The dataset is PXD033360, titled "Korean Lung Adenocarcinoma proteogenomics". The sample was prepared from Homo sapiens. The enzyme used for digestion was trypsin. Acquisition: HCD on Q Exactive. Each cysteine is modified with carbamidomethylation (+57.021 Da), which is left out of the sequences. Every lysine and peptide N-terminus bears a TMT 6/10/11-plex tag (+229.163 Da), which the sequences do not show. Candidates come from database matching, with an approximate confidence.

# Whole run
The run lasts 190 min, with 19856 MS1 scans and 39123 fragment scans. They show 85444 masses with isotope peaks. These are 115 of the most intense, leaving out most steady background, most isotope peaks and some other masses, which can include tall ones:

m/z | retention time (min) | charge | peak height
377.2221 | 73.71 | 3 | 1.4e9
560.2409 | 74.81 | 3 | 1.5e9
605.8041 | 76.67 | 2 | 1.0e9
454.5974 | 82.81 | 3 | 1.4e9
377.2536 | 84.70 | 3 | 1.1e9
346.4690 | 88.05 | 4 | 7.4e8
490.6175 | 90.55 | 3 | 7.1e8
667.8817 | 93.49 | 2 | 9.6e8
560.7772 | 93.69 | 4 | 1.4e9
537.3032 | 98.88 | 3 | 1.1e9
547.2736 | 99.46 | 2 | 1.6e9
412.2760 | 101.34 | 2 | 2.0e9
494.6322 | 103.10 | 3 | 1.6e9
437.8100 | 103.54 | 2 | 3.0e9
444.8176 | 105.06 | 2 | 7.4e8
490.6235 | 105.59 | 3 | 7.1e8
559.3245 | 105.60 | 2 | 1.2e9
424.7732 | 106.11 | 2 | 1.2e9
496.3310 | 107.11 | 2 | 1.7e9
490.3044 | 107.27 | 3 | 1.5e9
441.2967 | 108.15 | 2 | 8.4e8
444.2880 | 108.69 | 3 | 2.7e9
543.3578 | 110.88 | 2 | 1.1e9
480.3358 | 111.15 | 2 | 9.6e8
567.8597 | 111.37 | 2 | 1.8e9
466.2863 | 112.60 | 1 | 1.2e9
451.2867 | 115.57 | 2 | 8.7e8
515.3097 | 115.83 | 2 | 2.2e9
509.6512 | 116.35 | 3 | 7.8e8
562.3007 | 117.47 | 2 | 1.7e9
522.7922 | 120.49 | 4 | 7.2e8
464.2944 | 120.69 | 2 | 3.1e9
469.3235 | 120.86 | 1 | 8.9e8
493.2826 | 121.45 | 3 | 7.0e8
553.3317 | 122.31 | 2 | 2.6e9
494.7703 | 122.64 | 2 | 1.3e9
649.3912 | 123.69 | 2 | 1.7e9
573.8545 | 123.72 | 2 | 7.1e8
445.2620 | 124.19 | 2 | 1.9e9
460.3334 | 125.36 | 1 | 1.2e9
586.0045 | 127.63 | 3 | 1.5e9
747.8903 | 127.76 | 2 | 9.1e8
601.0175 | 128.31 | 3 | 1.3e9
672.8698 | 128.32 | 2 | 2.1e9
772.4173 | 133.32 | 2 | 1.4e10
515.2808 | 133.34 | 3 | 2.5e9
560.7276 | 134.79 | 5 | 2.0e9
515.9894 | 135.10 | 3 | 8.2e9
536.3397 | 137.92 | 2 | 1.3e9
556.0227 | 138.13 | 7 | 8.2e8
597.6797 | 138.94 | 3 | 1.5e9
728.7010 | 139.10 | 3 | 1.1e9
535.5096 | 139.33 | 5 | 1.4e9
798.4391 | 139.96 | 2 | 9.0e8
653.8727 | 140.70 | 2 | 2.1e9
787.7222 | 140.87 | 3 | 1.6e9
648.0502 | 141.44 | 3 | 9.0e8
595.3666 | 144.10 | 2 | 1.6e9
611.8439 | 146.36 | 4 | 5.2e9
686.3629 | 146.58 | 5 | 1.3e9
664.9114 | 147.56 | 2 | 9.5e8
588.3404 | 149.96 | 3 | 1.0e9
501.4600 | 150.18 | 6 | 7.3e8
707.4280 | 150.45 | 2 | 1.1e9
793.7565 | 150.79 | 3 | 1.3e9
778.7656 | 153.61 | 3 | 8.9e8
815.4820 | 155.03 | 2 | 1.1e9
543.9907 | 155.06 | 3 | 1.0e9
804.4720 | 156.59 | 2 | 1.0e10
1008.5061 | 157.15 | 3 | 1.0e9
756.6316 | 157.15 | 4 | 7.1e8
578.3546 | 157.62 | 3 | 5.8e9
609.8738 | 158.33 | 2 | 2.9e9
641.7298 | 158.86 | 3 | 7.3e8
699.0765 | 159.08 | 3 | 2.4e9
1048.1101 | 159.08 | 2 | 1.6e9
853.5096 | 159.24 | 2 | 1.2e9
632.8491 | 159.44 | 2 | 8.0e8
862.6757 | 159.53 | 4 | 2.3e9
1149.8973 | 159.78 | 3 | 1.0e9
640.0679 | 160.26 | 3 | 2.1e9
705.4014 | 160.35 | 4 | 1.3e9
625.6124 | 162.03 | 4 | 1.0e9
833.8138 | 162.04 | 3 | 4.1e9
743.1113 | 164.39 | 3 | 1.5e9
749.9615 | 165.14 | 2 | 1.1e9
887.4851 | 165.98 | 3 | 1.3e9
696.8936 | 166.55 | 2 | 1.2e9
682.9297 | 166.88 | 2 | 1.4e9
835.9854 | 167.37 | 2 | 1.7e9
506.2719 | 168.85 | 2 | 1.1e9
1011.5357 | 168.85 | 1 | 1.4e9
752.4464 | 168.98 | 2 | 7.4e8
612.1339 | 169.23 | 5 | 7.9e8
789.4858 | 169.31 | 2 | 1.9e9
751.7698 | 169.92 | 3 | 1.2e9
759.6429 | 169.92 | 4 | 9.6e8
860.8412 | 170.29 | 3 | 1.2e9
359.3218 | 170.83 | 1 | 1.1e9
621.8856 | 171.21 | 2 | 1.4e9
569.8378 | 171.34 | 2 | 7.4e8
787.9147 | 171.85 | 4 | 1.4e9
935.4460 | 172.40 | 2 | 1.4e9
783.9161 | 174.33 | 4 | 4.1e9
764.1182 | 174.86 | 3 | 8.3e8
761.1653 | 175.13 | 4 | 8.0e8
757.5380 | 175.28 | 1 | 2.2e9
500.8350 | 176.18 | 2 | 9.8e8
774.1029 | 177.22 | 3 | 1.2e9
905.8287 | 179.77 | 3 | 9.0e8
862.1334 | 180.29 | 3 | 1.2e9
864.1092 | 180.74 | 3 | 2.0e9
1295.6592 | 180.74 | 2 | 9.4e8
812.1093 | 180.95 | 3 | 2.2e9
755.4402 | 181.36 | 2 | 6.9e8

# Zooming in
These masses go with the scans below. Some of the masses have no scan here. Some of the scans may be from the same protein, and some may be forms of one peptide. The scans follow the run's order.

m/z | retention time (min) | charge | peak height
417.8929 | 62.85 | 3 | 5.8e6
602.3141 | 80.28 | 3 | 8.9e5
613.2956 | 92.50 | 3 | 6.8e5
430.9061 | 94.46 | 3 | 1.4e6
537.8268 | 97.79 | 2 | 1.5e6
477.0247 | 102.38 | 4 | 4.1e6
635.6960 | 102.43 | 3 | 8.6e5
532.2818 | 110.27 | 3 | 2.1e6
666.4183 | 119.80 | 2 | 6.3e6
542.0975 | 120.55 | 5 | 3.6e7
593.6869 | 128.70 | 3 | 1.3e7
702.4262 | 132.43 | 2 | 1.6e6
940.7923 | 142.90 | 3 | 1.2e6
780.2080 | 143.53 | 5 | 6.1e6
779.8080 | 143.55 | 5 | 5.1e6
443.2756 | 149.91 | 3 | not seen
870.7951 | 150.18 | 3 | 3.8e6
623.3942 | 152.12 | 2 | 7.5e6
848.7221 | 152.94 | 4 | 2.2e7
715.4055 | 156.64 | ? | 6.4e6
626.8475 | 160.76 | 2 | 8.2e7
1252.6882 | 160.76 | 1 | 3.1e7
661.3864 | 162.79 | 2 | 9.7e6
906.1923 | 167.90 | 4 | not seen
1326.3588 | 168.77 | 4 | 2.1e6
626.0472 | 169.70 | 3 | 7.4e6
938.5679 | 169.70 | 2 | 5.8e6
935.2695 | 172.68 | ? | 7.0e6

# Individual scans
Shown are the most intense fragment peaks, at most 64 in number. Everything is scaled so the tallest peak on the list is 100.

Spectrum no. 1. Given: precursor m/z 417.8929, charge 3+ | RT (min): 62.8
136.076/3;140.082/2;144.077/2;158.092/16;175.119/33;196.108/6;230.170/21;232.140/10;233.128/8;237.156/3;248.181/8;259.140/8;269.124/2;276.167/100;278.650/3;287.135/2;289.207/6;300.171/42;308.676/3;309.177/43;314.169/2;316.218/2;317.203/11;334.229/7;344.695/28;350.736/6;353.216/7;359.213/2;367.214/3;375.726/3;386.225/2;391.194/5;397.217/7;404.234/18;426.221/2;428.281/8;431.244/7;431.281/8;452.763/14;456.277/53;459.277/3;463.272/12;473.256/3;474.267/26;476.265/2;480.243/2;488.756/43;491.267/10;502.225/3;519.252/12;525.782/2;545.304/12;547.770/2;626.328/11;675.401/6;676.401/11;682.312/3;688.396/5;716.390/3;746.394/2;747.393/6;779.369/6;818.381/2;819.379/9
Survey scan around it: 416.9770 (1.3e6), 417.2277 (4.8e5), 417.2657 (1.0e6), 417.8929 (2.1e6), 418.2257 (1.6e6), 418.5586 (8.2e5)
Annotated peaks: immonium Y 136.076, y1-NH3 158.092, y1 175.119, tag ion 230.170, b2^2+ 237.156, y2-NH3 259.140, y2 276.167, a1 289.207, b1 317.203, b4^2+ 367.214, y3 391.194, b5^2+ 431.244, b2-NH3 456.277, b6-NH3^2+ 480.243, b6^2+ 488.756, y4-NH3 502.225, y4 519.252, y5 682.312, b4-NH3 716.390, y6 779.369
Candidates:
1. SRPYQDTR: secure, 99%
From: Tight junction protein 2 (TJP2, Q9UDY2)

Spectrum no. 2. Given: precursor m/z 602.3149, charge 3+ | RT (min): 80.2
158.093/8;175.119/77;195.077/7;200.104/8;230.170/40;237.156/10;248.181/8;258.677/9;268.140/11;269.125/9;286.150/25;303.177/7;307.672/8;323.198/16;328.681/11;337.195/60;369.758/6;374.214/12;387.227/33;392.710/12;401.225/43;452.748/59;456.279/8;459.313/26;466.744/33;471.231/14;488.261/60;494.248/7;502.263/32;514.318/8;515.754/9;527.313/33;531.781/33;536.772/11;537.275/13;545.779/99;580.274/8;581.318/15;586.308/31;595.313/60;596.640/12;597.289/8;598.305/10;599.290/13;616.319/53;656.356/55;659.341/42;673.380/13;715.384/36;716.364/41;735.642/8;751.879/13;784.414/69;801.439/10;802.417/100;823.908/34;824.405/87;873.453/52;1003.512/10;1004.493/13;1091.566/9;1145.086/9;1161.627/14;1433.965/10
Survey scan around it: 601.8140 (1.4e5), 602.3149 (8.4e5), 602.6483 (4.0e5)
Annotated peaks: y1-NH3 158.093, y1 175.119, int(AQ) 200.104, tag ion 230.170, b2^2+ 237.156, y2-NH3 286.150, y2 303.177, b4-NH3^2+ 328.681, b4^2+ 337.195, y3 374.214, b5-NH3^2+ 392.710, b5^2+ 401.225, b2-NH3 456.279, b6^2+ 466.744, y4-NH3 471.231, y4 488.261, b7^2+ 502.263, b3-NH3 527.313, b8-H2O^2+ 536.772, b8-H2O^2+ iso1 537.275, b8^2+ 545.779, b9-H2O^2+ 586.308, b9^2+ 595.313, precursor-NH3^3+ 596.640, y5-NH3 599.290, y5 616.319, b4-NH3 656.356, b10^2+ 659.341, b4 673.380, y6 715.384, b11^2+ 716.364, b12^2+ 751.879, b5-NH3 784.414, b5 801.439, y7 802.417, y8 873.453, b7 1003.512, y9 1004.493
Candidates:
1. SRAEQMASVQNAQR: secure, 99%
From: Tight junction protein 2 (TJP2, Q9UDY2)

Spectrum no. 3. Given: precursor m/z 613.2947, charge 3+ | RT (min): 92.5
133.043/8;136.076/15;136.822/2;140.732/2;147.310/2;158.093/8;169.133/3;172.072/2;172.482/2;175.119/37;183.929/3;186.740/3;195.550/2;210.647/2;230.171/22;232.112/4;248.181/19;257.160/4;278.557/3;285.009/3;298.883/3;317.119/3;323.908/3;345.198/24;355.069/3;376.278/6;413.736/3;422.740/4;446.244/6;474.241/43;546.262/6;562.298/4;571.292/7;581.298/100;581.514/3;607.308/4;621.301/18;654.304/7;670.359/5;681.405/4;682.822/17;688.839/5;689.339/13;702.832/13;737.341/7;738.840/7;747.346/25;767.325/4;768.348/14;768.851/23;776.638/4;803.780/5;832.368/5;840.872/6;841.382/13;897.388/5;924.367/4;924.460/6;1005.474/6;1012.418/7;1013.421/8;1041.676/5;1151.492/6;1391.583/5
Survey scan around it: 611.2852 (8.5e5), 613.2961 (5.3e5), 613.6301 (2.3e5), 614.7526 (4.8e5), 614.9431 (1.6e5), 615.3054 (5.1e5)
Annotated peaks: immonium C(cam) 133.043, immonium Y 136.076, y1-NH3 158.093, int(NG) 172.072, y1 175.119, tag ion 230.171, y2-NH3 257.160, b1 345.198, b5^2+ 413.736, a2 446.244, b2 474.241, b3 571.292, b9^2+ 621.301, y5 654.304, b4 670.359, y11^2+ 682.822, b10^2+ 702.832, y12-NH3^2+ 738.840, y12^2+ 747.346, y6 768.348, y7 897.388, b6-NH3 924.460, y8 1012.418, y8 iso1 1013.421, y9-NH3 1151.492
Candidates:
1. DEPVRDENGYCVR: secure, 99%
From: Long-chain fatty acid transport protein 2 (SLC27A2, O14975)

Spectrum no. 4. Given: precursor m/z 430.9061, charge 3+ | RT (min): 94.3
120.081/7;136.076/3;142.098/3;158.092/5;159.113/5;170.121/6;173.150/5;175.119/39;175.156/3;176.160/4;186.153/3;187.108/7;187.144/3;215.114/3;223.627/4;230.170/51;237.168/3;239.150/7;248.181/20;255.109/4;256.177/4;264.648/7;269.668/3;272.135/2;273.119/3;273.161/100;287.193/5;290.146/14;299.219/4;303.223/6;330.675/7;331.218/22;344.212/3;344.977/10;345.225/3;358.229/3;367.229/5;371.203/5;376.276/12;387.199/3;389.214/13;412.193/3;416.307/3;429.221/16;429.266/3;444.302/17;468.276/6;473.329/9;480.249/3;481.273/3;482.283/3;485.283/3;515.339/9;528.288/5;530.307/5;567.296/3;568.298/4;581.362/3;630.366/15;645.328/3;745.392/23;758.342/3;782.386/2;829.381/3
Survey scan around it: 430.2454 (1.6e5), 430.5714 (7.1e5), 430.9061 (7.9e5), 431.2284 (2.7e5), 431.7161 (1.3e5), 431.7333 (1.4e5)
Annotated peaks: y1-NH3 158.092, y1 175.119, y3-NH3^2+ 215.114, y3^2+ 223.627, tag ion 230.170, int(VR) 256.177, y4-NH3^2+ 264.648, y2-H2O 272.135, y2-NH3 273.119, y4^2+ 273.161, y2 290.146, a1 303.223, y5^2+ 330.675, b1 331.218, int(DVR) 371.203, a2 416.307, y3-NH3 429.221, b2 444.302, y8^2+ 480.249, b3 515.339, y4-NH3 528.288, b4 630.366, b5 745.392, y6-NH3 758.342, y7-NH3 829.381
Candidates:
1. TLADDVRDR via the M+1 peak: secure, 99%
From: Protein diaphanous homolog 2 (DIAPH2, O60879)

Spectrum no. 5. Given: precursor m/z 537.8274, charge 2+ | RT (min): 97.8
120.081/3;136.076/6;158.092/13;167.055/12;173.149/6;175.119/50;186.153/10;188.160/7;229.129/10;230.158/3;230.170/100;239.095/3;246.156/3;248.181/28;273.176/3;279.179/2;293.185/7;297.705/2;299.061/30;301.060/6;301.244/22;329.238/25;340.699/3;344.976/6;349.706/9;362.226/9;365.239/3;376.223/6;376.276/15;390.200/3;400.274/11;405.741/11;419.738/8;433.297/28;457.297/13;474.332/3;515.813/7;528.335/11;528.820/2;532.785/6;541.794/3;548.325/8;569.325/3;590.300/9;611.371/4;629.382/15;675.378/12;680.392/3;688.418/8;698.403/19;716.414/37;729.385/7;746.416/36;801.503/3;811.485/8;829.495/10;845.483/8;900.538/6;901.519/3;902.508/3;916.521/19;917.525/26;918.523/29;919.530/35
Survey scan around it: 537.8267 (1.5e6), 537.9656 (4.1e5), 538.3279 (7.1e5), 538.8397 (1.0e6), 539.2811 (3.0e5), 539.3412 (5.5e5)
Annotated peaks: y1-NH3 158.092, y1 175.119, y2-NH3 229.129, tag ion 230.170, y2 246.156, a1 301.244, b1 329.238, b2 400.274, b3 457.297, b4 528.335, precursor-H2O^2+ 528.820, b5-H2O 611.371, b5 629.382, y7 675.378, a6 688.418, b6-H2O 698.403, b6 716.414, y8-NH3 729.385, y8 746.416, a7 801.503, b7-H2O 811.485, b7 829.495, b8 900.538
Candidates:
1. VAGATSIAR: secure, 99%
From: Vinculin (VCL, P18206)

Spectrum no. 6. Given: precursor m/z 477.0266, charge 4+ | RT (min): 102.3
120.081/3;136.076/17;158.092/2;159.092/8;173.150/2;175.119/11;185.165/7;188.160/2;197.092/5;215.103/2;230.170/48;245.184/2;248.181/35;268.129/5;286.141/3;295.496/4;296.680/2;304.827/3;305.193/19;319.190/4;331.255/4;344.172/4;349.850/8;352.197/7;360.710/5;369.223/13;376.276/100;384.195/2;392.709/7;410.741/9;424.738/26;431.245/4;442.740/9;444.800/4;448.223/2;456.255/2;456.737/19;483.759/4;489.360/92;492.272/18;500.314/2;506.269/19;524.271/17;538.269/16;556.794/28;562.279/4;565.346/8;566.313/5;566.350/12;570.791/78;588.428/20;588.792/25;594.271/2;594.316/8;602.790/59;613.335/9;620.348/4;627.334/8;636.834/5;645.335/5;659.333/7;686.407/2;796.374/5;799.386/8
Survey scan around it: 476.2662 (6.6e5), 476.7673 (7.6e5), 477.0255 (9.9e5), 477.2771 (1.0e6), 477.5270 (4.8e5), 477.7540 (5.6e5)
Annotated peaks: immonium Y 136.076, tag ion 230.170, y2^2+ 245.184, b5^3+ 304.827, b3^2+ 319.190, y9^4+ 352.197, y1 376.276, b4-NH3^2+ 384.195, b4^2+ 392.709, b5-NH3^2+ 448.223, b5^2+ 456.737, y2 489.360, b2 500.314, b6^2+ 538.269, y3 588.428, b7-NH3^2+ 594.271, b7^2+ 602.790, b3-NH3 620.348, b8^2+ 659.333
Candidates:
1. RNHM(ox)QYEIVIK: secure, 99%
From: Inter-alpha-trypsin inhibitor heavy chain H1 (ITIH1, P19827)

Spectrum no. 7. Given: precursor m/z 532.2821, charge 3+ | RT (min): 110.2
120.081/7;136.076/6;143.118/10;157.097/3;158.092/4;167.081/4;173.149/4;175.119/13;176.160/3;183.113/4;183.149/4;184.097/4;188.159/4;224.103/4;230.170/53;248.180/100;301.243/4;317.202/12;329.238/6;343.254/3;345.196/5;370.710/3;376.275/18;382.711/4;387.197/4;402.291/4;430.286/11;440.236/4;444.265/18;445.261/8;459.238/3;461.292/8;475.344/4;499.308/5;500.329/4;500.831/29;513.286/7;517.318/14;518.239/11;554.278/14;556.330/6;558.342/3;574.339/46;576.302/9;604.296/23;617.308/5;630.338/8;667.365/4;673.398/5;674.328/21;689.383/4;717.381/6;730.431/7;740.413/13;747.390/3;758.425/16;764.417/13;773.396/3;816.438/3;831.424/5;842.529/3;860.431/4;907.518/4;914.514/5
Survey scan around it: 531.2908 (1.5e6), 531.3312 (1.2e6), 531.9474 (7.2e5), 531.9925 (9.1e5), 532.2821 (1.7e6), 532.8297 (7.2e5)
Annotated peaks: y1-NH3 158.092, y1 175.119, tag ion 230.170, a1 301.243, b1 329.238, y6^2+ 382.711, y3 440.236, b2 444.265, y4 554.278, a3 576.302, b3 604.296, y5 667.365, a4 689.383, b4 717.381, y6-NH3 747.390, y6 764.417, b5 831.424
Candidates:
1. VDCLNPINHQR: secure, 99%
From: 1-phosphatidylinositol 3-phosphate 5-kinase (PIKFYVE, Q9Y2I7)

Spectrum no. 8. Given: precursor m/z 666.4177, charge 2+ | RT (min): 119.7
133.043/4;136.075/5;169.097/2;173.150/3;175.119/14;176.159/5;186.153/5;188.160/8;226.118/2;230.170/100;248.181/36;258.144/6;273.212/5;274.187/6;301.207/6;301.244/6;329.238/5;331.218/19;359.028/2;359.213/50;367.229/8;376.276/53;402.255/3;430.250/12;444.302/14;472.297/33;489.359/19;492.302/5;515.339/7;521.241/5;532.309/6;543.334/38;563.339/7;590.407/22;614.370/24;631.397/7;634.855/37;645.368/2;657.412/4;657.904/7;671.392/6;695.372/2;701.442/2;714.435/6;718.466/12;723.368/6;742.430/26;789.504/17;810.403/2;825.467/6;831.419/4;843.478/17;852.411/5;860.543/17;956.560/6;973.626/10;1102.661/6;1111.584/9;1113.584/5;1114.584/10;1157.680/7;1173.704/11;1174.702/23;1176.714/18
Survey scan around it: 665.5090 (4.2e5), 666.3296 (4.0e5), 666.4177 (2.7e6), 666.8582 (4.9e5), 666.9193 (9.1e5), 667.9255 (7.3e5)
Annotated peaks: tag ion 230.170, a1 331.218, b1 359.213, y1 376.276, a2 444.302, b2 472.297, y2 489.359, a3 515.339, b3 543.334, y3 590.407, b4 614.370, precursor-H2O^2+ 657.412, precursor-NH3^2+ 657.904, y4-NH3 701.442, a5 714.435, y4 718.466, b5 742.430, y5 789.504, b6-H2O 825.467, b6 843.478, y6 860.543, b7 956.560, y7 973.626
Candidates:
1. ELAAQTIK: secure, 99%
From: Inter-alpha-trypsin inhibitor heavy chain H1 (ITIH1, P19827)

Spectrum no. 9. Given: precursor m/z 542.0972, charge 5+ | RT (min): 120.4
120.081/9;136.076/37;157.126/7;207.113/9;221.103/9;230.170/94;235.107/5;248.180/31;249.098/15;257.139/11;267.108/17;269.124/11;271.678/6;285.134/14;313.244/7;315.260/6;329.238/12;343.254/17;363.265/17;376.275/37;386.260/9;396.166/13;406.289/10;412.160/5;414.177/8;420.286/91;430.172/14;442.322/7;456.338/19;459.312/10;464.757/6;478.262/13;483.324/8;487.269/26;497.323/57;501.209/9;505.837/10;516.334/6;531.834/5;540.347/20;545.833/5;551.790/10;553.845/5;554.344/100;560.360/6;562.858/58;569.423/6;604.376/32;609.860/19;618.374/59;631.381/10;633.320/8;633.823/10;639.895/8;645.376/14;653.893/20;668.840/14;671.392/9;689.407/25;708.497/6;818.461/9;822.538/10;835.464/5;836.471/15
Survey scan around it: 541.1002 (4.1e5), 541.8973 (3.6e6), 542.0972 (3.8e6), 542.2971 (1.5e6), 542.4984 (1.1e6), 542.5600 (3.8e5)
Annotated peaks: immonium F 120.081, immonium Y 136.076, int(AY-CO) 207.113, tag ion 230.170, int(AY) 235.107, int(EH-H2O) 249.098, int(HF-CO) 257.139, int(EH) 267.108, int(NPG) 269.124, int(HF) 285.134, a1 315.260, b1 343.254, b4^2+ 363.265, y1 376.275, int(EHF-H2O) 396.166, int(YEH-H2O) 412.160, int(EHF) 414.177, b5^2+ 420.286, int(YEH) 430.172, b2 456.338, y2-CH4SO 459.312, b7^2+ 497.323, int(AYEH) 501.209, b8-NH3^2+ 545.833, b8^2+ 554.344, y3-CH4SO 560.360, b3 569.423, b9-NH3^2+ 609.860, b9^2+ 618.374, b10-NH3^2+ 645.376, b10^2+ 653.893, b11^2+ 689.407, b4-NH3 708.497, b5-NH3 822.538, b13^2+ 835.464, y5-CH4SO 836.471
Candidates:
1. ILLRNPGNQAAYEHFETM(ox)K: probable, 90%
From: Vinculin (VCL, P18206)

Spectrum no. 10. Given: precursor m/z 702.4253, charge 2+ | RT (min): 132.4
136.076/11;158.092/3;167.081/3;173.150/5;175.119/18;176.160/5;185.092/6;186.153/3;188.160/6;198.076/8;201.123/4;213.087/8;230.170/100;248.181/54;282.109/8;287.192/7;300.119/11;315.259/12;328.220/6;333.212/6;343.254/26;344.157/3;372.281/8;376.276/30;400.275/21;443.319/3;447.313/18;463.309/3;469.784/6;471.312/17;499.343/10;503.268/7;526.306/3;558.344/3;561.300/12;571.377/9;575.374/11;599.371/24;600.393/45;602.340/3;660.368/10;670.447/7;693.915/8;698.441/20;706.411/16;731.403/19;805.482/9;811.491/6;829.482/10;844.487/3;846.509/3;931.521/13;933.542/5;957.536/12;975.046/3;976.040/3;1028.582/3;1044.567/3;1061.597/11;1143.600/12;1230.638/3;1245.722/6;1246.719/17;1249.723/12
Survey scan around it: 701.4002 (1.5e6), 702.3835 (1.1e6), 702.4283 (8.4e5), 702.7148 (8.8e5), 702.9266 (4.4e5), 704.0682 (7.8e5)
Annotated peaks: tag ion 230.170, a1 315.259, b1 343.254, y1 376.276, a2 443.319, y2 447.313, b2 471.312, y3-NH3 558.344, a3 571.377, y3 575.374, b3 599.371, a4 670.447, precursor-NH3^2+ 693.915, b4 698.441, y4 706.411, y5 805.482, b5 829.482, y6 933.542, b6 957.536, b7 1028.582, y7-NH3 1044.567, y7 1061.597
Candidates:
1. LQQVMQAK: secure, 99%
From: Protein polybromo-1 (PBRM1, Q86U86)

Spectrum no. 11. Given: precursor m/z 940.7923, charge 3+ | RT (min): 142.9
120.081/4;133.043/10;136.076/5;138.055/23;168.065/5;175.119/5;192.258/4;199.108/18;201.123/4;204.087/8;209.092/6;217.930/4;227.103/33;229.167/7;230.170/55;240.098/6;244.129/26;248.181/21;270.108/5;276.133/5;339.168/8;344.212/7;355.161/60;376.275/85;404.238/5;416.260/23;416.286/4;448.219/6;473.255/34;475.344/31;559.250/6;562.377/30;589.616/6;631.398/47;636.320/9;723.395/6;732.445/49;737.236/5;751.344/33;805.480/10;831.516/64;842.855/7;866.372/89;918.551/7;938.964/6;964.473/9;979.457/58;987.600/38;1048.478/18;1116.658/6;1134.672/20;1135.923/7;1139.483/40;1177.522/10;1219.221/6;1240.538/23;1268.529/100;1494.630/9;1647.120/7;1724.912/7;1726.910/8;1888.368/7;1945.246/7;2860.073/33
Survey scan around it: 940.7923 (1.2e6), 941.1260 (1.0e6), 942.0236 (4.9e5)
Annotated peaks: immonium F 120.081, immonium C(cam) 133.043, immonium Y 136.076, int(EP-CO) 199.108, int(EP-H2O) 209.092, int(EP) 227.103, tag ion 230.170, int(QF) 276.133, b1 344.212, int(PEQ) 355.161, y1 376.275, b2 473.255, y2 475.344, int(PEQFG) 559.250, y3 562.377, y4-H2O 631.398, b3 636.320, y5-CH4SO 732.445, b4 751.344, y6-CH4SO 831.516, b5 866.372, b6 979.457, y8-CH4SO 987.600, y9-CH4SO 1134.672, b7 1139.483, a8 1240.538, b8 1268.529, b10 1494.630
Candidates:
1. NEYDDLCEPEQFGVVM(ox)SSVK: probable, 90%
From: Protein diaphanous homolog 2 (DIAPH2, O60879)

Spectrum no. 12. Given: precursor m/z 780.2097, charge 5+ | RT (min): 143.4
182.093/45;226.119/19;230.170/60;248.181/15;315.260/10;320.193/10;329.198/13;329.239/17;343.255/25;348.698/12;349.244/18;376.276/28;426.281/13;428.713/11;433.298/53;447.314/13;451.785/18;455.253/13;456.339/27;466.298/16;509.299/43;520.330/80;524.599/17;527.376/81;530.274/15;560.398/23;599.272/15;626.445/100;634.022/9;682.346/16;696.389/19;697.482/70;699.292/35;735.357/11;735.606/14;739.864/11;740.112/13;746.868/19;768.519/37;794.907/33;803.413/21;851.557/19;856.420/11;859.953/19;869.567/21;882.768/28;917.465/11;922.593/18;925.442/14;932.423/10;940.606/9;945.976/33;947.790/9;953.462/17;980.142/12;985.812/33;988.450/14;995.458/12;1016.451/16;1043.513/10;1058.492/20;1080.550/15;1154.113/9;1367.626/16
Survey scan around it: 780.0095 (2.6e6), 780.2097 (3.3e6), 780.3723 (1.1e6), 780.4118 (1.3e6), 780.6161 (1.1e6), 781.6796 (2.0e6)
Annotated peaks: tag ion 230.170, a1 315.260, y4-H2O^2+ 320.193, y4^2+ 329.198, b1 343.255, y1 376.276, y2 433.298, b2 456.339, y3 520.330, b3 527.376, y12^3+ 530.274, b4 626.445, b5 697.482, b6 768.519, y12^2+ 794.907, b7-H2O 851.557, b7 869.567, y21^3+ 882.768, b8-H2O 922.593, b8 940.606, y23^3+ 953.462, y24^3+ 985.812, b20^2+ 1154.113
Candidates:
1. LLAVAATAPPDAPNREEVFDERAANFENHSGK via the M+2 peak: probable, 90%
From: Vinculin (VCL, P18206)

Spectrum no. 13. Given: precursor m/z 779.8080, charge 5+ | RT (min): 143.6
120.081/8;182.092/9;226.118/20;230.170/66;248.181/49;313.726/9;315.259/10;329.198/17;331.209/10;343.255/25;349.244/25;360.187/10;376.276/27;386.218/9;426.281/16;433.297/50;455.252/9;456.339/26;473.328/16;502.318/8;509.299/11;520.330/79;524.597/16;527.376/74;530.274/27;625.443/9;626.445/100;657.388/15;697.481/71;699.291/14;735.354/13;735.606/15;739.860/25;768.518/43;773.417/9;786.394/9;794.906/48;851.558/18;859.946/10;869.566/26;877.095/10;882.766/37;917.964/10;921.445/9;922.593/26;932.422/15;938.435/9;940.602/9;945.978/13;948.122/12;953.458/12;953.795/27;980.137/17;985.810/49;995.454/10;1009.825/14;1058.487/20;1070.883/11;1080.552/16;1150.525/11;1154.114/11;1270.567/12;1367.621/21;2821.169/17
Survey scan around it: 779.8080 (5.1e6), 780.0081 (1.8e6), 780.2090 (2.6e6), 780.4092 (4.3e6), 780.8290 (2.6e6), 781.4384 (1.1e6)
Annotated peaks: immonium F 120.081, tag ion 230.170, a1 315.259, y4^2+ 329.198, b1 343.255, y1 376.276, y5^2+ 386.218, y2 433.297, b2 456.339, y3-H2O 502.318, y3 520.330, b3 527.376, y12^3+ 530.274, b4 626.445, y4 657.388, b5 697.481, b6 768.518, y12-NH3^2+ 786.394, y12^2+ 794.906, b7-H2O 851.558, b7 869.566, y21^3+ 882.766, b8-H2O 922.593, b8 940.602, y23^3+ 953.458, y23^3+ iso1 953.795, y24^3+ 985.810, b20^2+ 1154.114
Candidates:
1. LLAVAATAPPDAPNREEVFDERAANFENHSGK: secure, 99%
From: Vinculin (VCL, P18206)

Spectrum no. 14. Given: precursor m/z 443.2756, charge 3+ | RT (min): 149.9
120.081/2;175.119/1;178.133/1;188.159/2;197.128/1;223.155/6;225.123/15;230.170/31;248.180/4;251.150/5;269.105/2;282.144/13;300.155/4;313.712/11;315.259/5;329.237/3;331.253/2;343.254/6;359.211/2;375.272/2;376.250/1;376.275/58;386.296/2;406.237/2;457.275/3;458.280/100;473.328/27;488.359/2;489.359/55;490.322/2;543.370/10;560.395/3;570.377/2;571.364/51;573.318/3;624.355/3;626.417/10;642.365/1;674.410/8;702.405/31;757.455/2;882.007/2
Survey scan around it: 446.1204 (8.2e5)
Annotated peaks: immonium F 120.081, int(VP) 197.128, int(HL-CO) 223.155, tag ion 230.170, int(HL) 251.150, y3^2+ 313.712, b1 359.211, y1 376.275, b2 458.280, y2 489.359, y3 626.417, a4 674.410, b4 702.405
Candidates:
1. EVPFHLK: probable, 95%
From: Protocadherin-9 (PCDH9, Q9HC56)

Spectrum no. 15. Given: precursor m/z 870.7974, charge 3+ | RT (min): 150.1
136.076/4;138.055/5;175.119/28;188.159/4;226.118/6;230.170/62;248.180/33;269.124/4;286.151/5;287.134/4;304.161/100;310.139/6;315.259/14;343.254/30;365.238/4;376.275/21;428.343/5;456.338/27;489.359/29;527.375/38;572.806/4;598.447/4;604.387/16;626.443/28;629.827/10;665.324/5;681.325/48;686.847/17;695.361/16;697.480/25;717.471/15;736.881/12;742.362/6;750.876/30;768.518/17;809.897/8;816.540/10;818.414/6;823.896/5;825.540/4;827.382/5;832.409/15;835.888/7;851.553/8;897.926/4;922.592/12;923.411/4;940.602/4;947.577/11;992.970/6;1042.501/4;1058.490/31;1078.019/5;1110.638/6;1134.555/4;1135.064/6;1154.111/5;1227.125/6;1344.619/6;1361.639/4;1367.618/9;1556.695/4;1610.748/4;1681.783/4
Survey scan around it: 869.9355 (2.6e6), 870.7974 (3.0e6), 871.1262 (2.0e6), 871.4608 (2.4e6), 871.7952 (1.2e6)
Compared with scan 13, the neutral mass is about 1284.63 Da lighter. Recurring here: that scan's b1, b2, b3, b4, b5, b6, b8 and b20^2+.
Annotated peaks: y1 175.119, tag ion 230.170, y2-H2O 286.151, y2-NH3 287.134, y2 304.161, int(PPD) 310.139, a1 315.259, b1 343.254, a2 428.343, b2 456.338, b3 527.375, a4 598.447, b4 626.443, y5 665.324, y11^2+ 681.325, b5 697.480, b6 768.518, y14-NH3^2+ 827.382, y14^2+ 835.888, b7-H2O 851.553, b8-H2O 922.592, y7 923.411, b8 940.602, y18^2+ 992.970, y19^2+ 1042.501, y20^2+ 1078.019, y21^2+ 1134.555, y21^2+ iso1 1135.064, b20^2+ 1154.111, y11-NH3 1344.619, y11 1361.639, y13-NH3 1556.695
Candidates:
1. LLAVAATAPPDAPNREEVFDER: secure, 99%
From: Vinculin (VCL, P18206)

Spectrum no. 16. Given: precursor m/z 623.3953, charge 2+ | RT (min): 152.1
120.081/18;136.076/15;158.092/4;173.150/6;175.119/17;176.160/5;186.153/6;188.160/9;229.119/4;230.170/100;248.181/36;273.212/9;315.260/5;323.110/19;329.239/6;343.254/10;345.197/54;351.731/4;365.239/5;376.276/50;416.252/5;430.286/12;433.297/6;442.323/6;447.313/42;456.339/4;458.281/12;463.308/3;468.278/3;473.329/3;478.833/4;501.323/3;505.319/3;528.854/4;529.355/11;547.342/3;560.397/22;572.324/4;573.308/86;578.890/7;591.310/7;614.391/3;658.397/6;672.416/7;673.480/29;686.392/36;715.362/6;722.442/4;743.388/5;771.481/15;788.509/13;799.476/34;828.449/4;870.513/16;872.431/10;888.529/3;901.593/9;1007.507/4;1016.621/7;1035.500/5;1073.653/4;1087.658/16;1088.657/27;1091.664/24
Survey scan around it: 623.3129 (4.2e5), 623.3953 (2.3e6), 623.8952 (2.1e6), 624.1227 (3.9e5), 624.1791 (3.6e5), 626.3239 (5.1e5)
Annotated peaks: int(ID) 229.119, tag ion 230.170, b1 345.197, y1 376.276, a2 430.286, y2 447.313, b2 458.281, y3 560.397, b3 573.308, precursor-H2O^2+ 614.391, a4 658.397, y4 673.480, b4 686.392, y5-NH3 771.481, y5 788.509, b5 799.476, b6 870.513, y6 901.593
Candidates:
1. DIDLLAK: secure, 99%
From: Protein polybromo-1 (PBRM1, Q86U86)
Another precursor seems to contribute: LNDGNEYLFQAK, charge 3, m/z 624.01; its peaks: b3 572.324, y4 722.442, b5 743.388, b6 872.431, b7 1035.500

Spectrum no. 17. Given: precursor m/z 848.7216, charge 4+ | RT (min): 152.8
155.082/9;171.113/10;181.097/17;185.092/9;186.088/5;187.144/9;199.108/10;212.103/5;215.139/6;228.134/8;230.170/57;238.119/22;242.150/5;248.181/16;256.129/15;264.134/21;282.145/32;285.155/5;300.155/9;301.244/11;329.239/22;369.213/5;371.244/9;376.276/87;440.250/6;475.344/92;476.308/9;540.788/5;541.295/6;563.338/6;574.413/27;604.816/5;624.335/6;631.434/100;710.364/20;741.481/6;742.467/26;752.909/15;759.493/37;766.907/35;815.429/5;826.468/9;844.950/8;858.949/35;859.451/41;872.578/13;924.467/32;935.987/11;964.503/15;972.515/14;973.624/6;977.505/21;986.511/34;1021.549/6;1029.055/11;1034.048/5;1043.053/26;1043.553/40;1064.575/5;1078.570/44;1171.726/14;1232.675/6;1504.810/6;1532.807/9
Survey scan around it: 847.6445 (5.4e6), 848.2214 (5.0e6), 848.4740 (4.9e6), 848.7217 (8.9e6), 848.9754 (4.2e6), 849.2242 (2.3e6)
Annotated peaks: tag ion 230.170, int(PTT-H2O) 282.145, int(QGV) 285.155, int(PTT) 300.155, a1 301.244, b1 329.239, y1 376.276, y2 475.344, b2 476.308, int(PTTLQ) 541.295, b3 563.338, y3 574.413, y4 631.434, y5-NH3 742.467, y5 759.493, y6 872.578, y25^3+ 972.515, y7 973.624, y26^3+ 1021.549, y9 1171.726
Candidates:
1. VFSYMDRQPNLPSP(ox)GTLAPTTLQGVVK via the M+1 peak: uncertain, 45%
2. VFSYM(ox)DRQPNLPSPGTLAPTTLQGVVK via the M+1 peak: outside chance, 35%
Too few site-determining ions to place the modification firmly.
From: Antigen peptide transporter 2 (TAP2, Q03519), if the peptide is right

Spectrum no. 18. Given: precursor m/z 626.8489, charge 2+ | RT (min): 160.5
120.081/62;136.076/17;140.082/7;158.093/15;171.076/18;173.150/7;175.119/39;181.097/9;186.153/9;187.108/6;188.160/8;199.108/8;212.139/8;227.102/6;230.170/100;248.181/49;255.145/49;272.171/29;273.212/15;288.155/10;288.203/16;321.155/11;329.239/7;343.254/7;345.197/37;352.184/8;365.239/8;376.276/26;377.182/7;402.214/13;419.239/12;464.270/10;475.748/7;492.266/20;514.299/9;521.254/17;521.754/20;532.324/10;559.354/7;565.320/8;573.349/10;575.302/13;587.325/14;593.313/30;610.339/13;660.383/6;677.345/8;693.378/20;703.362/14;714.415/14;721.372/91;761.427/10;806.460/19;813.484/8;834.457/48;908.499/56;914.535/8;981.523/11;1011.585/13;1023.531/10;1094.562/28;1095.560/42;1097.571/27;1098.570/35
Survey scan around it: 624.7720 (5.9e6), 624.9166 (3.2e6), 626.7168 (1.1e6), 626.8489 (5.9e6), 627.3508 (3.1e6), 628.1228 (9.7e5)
Annotated peaks: immonium F 120.081, y1-NH3 158.093, y1 175.119, tag ion 230.170, y2-NH3 255.145, y2 272.171, b1 345.197, int(FTQ) 377.182, y3-NH3 402.214, y3 419.239, a2 464.270, b2 492.266, y4 532.324, a3 565.320, b3-H2O 575.302, b3 593.313, y5 660.383, a4 693.378, b4-H2O 703.362, b4 721.372, y6 761.427, a5 806.460, b5 834.457, y7 908.499, b6 981.523
Candidates:
1. DFTQLFPR: secure, 99%
From: Mitogen-activated protein kinase 13 (MAPK13, O15264)

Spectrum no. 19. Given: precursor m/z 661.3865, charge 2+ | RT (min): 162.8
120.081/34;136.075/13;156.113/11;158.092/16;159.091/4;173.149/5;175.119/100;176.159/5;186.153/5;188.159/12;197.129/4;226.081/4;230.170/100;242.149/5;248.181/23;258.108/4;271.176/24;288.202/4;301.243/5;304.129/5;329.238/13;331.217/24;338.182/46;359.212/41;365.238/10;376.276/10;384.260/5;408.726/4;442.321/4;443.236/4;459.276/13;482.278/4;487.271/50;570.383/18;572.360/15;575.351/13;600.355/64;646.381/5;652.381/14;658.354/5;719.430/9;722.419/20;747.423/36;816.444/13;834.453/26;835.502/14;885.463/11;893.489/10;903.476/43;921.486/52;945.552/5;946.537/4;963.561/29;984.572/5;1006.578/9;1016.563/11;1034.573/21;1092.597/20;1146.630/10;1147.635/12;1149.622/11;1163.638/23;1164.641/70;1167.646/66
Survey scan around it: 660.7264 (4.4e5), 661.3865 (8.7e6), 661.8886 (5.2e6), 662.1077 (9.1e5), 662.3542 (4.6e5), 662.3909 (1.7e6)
Annotated peaks: immonium F 120.081, y1-NH3 158.092, y1 175.119, tag ion 230.170, int(QL) 242.149, y2-NH3 271.176, y2 288.202, a1 331.217, b1 359.212, y3-NH3 384.260, a2 459.276, b2 487.271, a3 572.360, y5 575.351, b3 600.355, precursor-H2O^2+ 652.381, a4 719.430, y6 722.419, b4 747.423, b5-H2O 816.444, b5 834.453, y7 835.502, a6 893.489, b6-H2O 903.476, b6 921.486, y8-H2O 945.552, y8-NH3 946.537, y8 963.561, a7 1006.578, b7-H2O 1016.563, b7 1034.573
Candidates:
1. EQLFSSLLR: secure, 99%
From: Antigen peptide transporter 2 (TAP2, Q03519)

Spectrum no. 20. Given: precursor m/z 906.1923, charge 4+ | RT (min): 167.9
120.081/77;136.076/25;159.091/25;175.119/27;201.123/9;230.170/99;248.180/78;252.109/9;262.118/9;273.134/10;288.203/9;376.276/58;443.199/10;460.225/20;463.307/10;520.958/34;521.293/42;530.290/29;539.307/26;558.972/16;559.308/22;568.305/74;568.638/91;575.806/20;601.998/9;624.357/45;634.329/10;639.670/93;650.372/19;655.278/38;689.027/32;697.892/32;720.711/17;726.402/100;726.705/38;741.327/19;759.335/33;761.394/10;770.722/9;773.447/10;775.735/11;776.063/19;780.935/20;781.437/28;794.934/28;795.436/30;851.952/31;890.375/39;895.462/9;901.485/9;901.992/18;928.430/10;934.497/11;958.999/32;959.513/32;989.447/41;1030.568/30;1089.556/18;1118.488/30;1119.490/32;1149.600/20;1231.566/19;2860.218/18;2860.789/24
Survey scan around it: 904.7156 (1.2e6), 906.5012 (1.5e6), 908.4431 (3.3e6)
Annotated peaks: immonium F 120.081, immonium Y 136.076, y1 175.119, tag ion 230.170, int(GFG) 262.118, y4-NH3 443.199, y4 460.225, b12^3+ 530.290, b7^2+ 539.307, b13^3+ 568.305, b13^3+ iso1 568.638, b9^2+ 624.357, b15^3+ 639.670, b10^2+ 697.892, b11^2+ 726.402, b17^3+ 726.705, b18^3+ 775.735, b18^3+ iso1 776.063, b12^2+ 794.934, b12^2+ iso1 795.436, b13^2+ 851.952, y8-CH4SO 890.375, b14^2+ 901.485, b14^2+ iso1 901.992, b15^2+ 958.999, y9-CH4SO 989.447, b17^2+ 1089.556, y10-CH4SO 1118.488, y10-CH4SO iso1 1119.490, y11-CH4SO 1231.566
Candidates:
1. GRFPLYNLGFGHNVDFNFLEVM(ox)SMENNGR via the M+2 peak: favoured, 65%
2. GRFPLYNLGFGHNVDFNFLEVMSM(ox)ENNGR via the M+2 peak: outside chance, 25%
Too few site-determining ions to place the modification firmly.
From: Inter-alpha-trypsin inhibitor heavy chain H1 (ITIH1, P19827)

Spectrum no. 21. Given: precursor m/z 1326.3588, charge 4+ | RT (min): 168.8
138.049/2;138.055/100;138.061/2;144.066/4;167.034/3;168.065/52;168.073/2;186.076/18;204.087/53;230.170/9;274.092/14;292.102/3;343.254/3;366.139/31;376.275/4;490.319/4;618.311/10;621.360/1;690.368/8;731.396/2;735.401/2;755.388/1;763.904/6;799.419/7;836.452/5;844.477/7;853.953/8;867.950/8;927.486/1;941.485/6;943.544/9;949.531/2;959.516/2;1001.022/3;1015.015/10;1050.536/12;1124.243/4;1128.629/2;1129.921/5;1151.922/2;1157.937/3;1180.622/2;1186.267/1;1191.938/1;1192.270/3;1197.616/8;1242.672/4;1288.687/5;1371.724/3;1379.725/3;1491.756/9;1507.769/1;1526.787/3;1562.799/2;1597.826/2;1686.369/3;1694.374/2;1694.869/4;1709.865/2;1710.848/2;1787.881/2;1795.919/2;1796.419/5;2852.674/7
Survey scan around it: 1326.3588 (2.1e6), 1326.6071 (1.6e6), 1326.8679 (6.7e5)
Annotated peaks: HexNAc fragment oxonium 138.055, HexNAc fragment oxonium 144.066, HexNAc-2H2O oxonium 168.065, HexNAc-H2O oxonium 186.076, HexNAc oxonium 204.087, tag ion 230.170, NeuAc-H2O oxonium 274.092, NeuAc oxonium 292.102, b1 343.254, HexHexNAc oxonium 366.139, y1 376.275, y2 490.319, b3 618.311, y3 621.360, b10^2+ 690.368, b4 731.396, y4 735.401, b11-NH3^2+ 755.388, b11^2+ 763.904, b12^2+ 799.419, y5 836.452, b5 844.477, b13^2+ 867.950, b14^2+ 941.485, b6 943.544, y6 949.531, b15^2+ 1015.015, b16^2+ 1050.536, b8 1128.629, Y0^3+ 1129.921, Y1^3+ 1197.616, b9 1242.672, y9 1288.687, b10 1379.725, b11 1526.787, b12 1597.826, Y0^2+ 1694.374, Y0^2+ iso1 1694.869, Y1^2+ 1795.919, Y1^2+ iso1 1796.419
Candidates:
1. ICDLLVANNHFAHFFAPQN(HexNAc4Hex5NeuAc1)LTNMNK via the M+1 peak: probable, 90%
From: Inter-alpha-trypsin inhibitor heavy chain H1 (ITIH1, P19827)

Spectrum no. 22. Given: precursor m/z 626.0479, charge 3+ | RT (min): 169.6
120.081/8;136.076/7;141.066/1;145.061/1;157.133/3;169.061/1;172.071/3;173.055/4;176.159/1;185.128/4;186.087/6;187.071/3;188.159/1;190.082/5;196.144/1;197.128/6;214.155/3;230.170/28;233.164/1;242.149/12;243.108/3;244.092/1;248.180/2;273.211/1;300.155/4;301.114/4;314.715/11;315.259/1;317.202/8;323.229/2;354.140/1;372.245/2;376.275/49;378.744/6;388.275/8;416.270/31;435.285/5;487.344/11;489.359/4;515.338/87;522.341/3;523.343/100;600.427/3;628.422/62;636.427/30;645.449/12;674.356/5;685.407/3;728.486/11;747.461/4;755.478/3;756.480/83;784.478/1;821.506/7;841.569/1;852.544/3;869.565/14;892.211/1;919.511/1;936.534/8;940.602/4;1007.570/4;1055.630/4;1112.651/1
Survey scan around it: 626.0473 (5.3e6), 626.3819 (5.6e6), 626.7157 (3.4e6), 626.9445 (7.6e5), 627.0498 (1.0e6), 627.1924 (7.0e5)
Annotated peaks: immonium F 120.081, int(DG-CO) 145.061, int(LA-CO) 157.133, int(DG) 173.055, int(LA) 185.128, int(GQ) 186.087, int(AD) 187.071, int(LQ-CO) 214.155, tag ion 230.170, int(LQ) 242.149, int(ADG) 244.092, int(LAD) 300.155, int(DGQ) 301.114, b1 317.202, y1 376.275, a2 388.275, b2 416.270, a3 487.344, b3 515.338, y2 523.343, a4 600.427, b4 628.422, y3 636.427, a5 728.486, y4-NH3 747.461, b5 756.480, y5 821.506, a6 841.569, b6-NH3 852.544, b6 869.565, y6-NH3 919.511, y6 936.534, b7 940.602, y7 1007.570, b8 1055.630, b9 1112.651
Candidates:
1. SVVLQLADGQIFK: secure, 99%
From: Elongator complex protein 1 (ELP1, O95163)

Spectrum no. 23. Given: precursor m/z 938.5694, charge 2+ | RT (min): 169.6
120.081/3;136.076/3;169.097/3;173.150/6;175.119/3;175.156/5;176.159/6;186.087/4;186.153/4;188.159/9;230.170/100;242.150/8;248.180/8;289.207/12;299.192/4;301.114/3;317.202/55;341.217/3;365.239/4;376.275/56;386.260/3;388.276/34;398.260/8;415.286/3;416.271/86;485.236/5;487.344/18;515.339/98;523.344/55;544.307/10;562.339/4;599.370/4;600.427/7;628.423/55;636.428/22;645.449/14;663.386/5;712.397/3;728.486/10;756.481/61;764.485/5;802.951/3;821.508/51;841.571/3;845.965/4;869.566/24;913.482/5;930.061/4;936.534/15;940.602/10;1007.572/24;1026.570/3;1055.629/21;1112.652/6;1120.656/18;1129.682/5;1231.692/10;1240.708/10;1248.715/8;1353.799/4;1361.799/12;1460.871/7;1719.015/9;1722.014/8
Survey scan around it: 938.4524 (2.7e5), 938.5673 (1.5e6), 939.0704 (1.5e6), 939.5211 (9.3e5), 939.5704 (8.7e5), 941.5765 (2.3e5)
The same neutral mass as scan 22, in a different charge state and at about the same time. The peaks in common include scan 22's b8, b9, y1, y2, y3, y5, y6 and y7.
Annotated peaks: immonium F 120.081, int(GQ) 186.087, tag ion 230.170, int(LQ) 242.150, a1 289.207, int(DGQ) 301.114, b1 317.202, int(VLQ) 341.217, y1 376.275, a2 388.276, b2-H2O 398.260, b2 416.271, a3 487.344, b3 515.339, y2 523.344, a4 600.427, b4 628.423, y3 636.428, a5 728.486, b5 756.481, y4 764.485, y5 821.508, a6 841.571, b6 869.566, precursor-NH3^2+ 930.061, y6 936.534, b7 940.602, y7 1007.572, b8 1055.629, b9 1112.652, y8 1120.656, y9-NH3 1231.692, b10 1240.708, y9 1248.715, b11 1353.799, y10 1361.799, y11 1460.871
Candidates:
1. SVVLQLADGQIFK: secure, 99%
From: Elongator complex protein 1 (ELP1, O95163)

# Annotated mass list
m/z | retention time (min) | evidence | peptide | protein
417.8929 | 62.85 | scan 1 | SRPYQDTR | TJP2
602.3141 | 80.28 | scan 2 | SRAEQMASVQNAQR | TJP2
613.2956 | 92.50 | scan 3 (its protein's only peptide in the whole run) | DEPVRDENGYCVR | SLC27A2 (rests on one peptide)
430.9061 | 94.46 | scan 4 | TLADDVRDR via the M+1 peak | DIAPH2
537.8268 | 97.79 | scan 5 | VAGATSIAR | VCL
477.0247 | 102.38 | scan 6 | RNHM(ox)QYEIVIK | ITIH1
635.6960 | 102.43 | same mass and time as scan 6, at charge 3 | RNHM(ox)QYEIVIK | ITIH1
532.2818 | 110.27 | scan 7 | VDCLNPINHQR | PIKFYVE
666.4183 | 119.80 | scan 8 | ELAAQTIK | ITIH1
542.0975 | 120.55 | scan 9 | ILLRNPGNQAAYEHFETM(ox)K | VCL
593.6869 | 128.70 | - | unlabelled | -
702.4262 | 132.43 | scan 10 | LQQVMQAK | PBRM1
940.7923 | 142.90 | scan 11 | NEYDDLCEPEQFGVVM(ox)SSVK | DIAPH2
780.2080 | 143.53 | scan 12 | LLAVAATAPPDAPNREEVFDERAANFENHSGK via the M+2 peak | VCL
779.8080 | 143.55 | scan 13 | LLAVAATAPPDAPNREEVFDERAANFENHSGK | VCL
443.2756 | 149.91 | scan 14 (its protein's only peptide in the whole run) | EVPFHLK | PCDH9 (rests on one peptide)
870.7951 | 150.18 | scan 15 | LLAVAATAPPDAPNREEVFDER | VCL
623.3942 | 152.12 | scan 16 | DIDLLAK | PBRM1
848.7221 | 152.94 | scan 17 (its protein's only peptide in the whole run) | VFSYMDRQPNLPSP(ox)GTLAPTTLQGVVK via the M+1 peak (only a guess) | TAP2, if the peptide is right (rests on one peptide)
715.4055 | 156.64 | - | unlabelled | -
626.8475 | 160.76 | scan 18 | DFTQLFPR | MAPK13
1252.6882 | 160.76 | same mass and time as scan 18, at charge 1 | DFTQLFPR | MAPK13
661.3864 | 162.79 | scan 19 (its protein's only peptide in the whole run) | EQLFSSLLR | TAP2 (rests on one peptide)
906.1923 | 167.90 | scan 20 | GRFPLYNLGFGHNVDFNFLEVM(ox)SMENNGR via the M+2 peak (site uncertain) | ITIH1
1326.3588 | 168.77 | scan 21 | ICDLLVANNHFAHFFAPQN(HexNAc4Hex5NeuAc1)LTNMNK via the M+1 peak | ITIH1
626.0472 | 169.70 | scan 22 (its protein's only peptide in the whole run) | SVVLQLADGQIFK | ELP1 (rests on one peptide)
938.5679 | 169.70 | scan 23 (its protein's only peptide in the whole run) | SVVLQLADGQIFK | ELP1 (rests on one peptide)
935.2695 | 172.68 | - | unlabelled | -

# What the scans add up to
- Scans 1 and 2: 2 peptides of Tight junction protein 2 (TJP2, Q9UDY2). These scans cover residues 663-676 and 1147-1154 of its 1190 residues.
- Scans 4 and 11: 2 peptides of Protein diaphanous homolog 2 (DIAPH2, O60879). These scans cover residues 50-58 and 769-788 of its 1101 residues.
- Scans 5, 9, 12, 13 and 15: 4 peptides of Vinculin (VCL, P18206). These scans cover residues 608-639, 681-699 and 750-758 of its 1134 residues.
- Scans 6, 8, 20 and 21: 4 peptides of Inter-alpha-trypsin inhibitor heavy chain H1 (ITIH1, P19827). These scans cover residues 170-180, 215-222, 267-291 and 426-454 of its 911 residues.
- Scans 10 and 16: 2 peptides of Protein polybromo-1 (PBRM1, Q86U86). These scans cover residues 251-257 and 476-483 of its 1689 residues.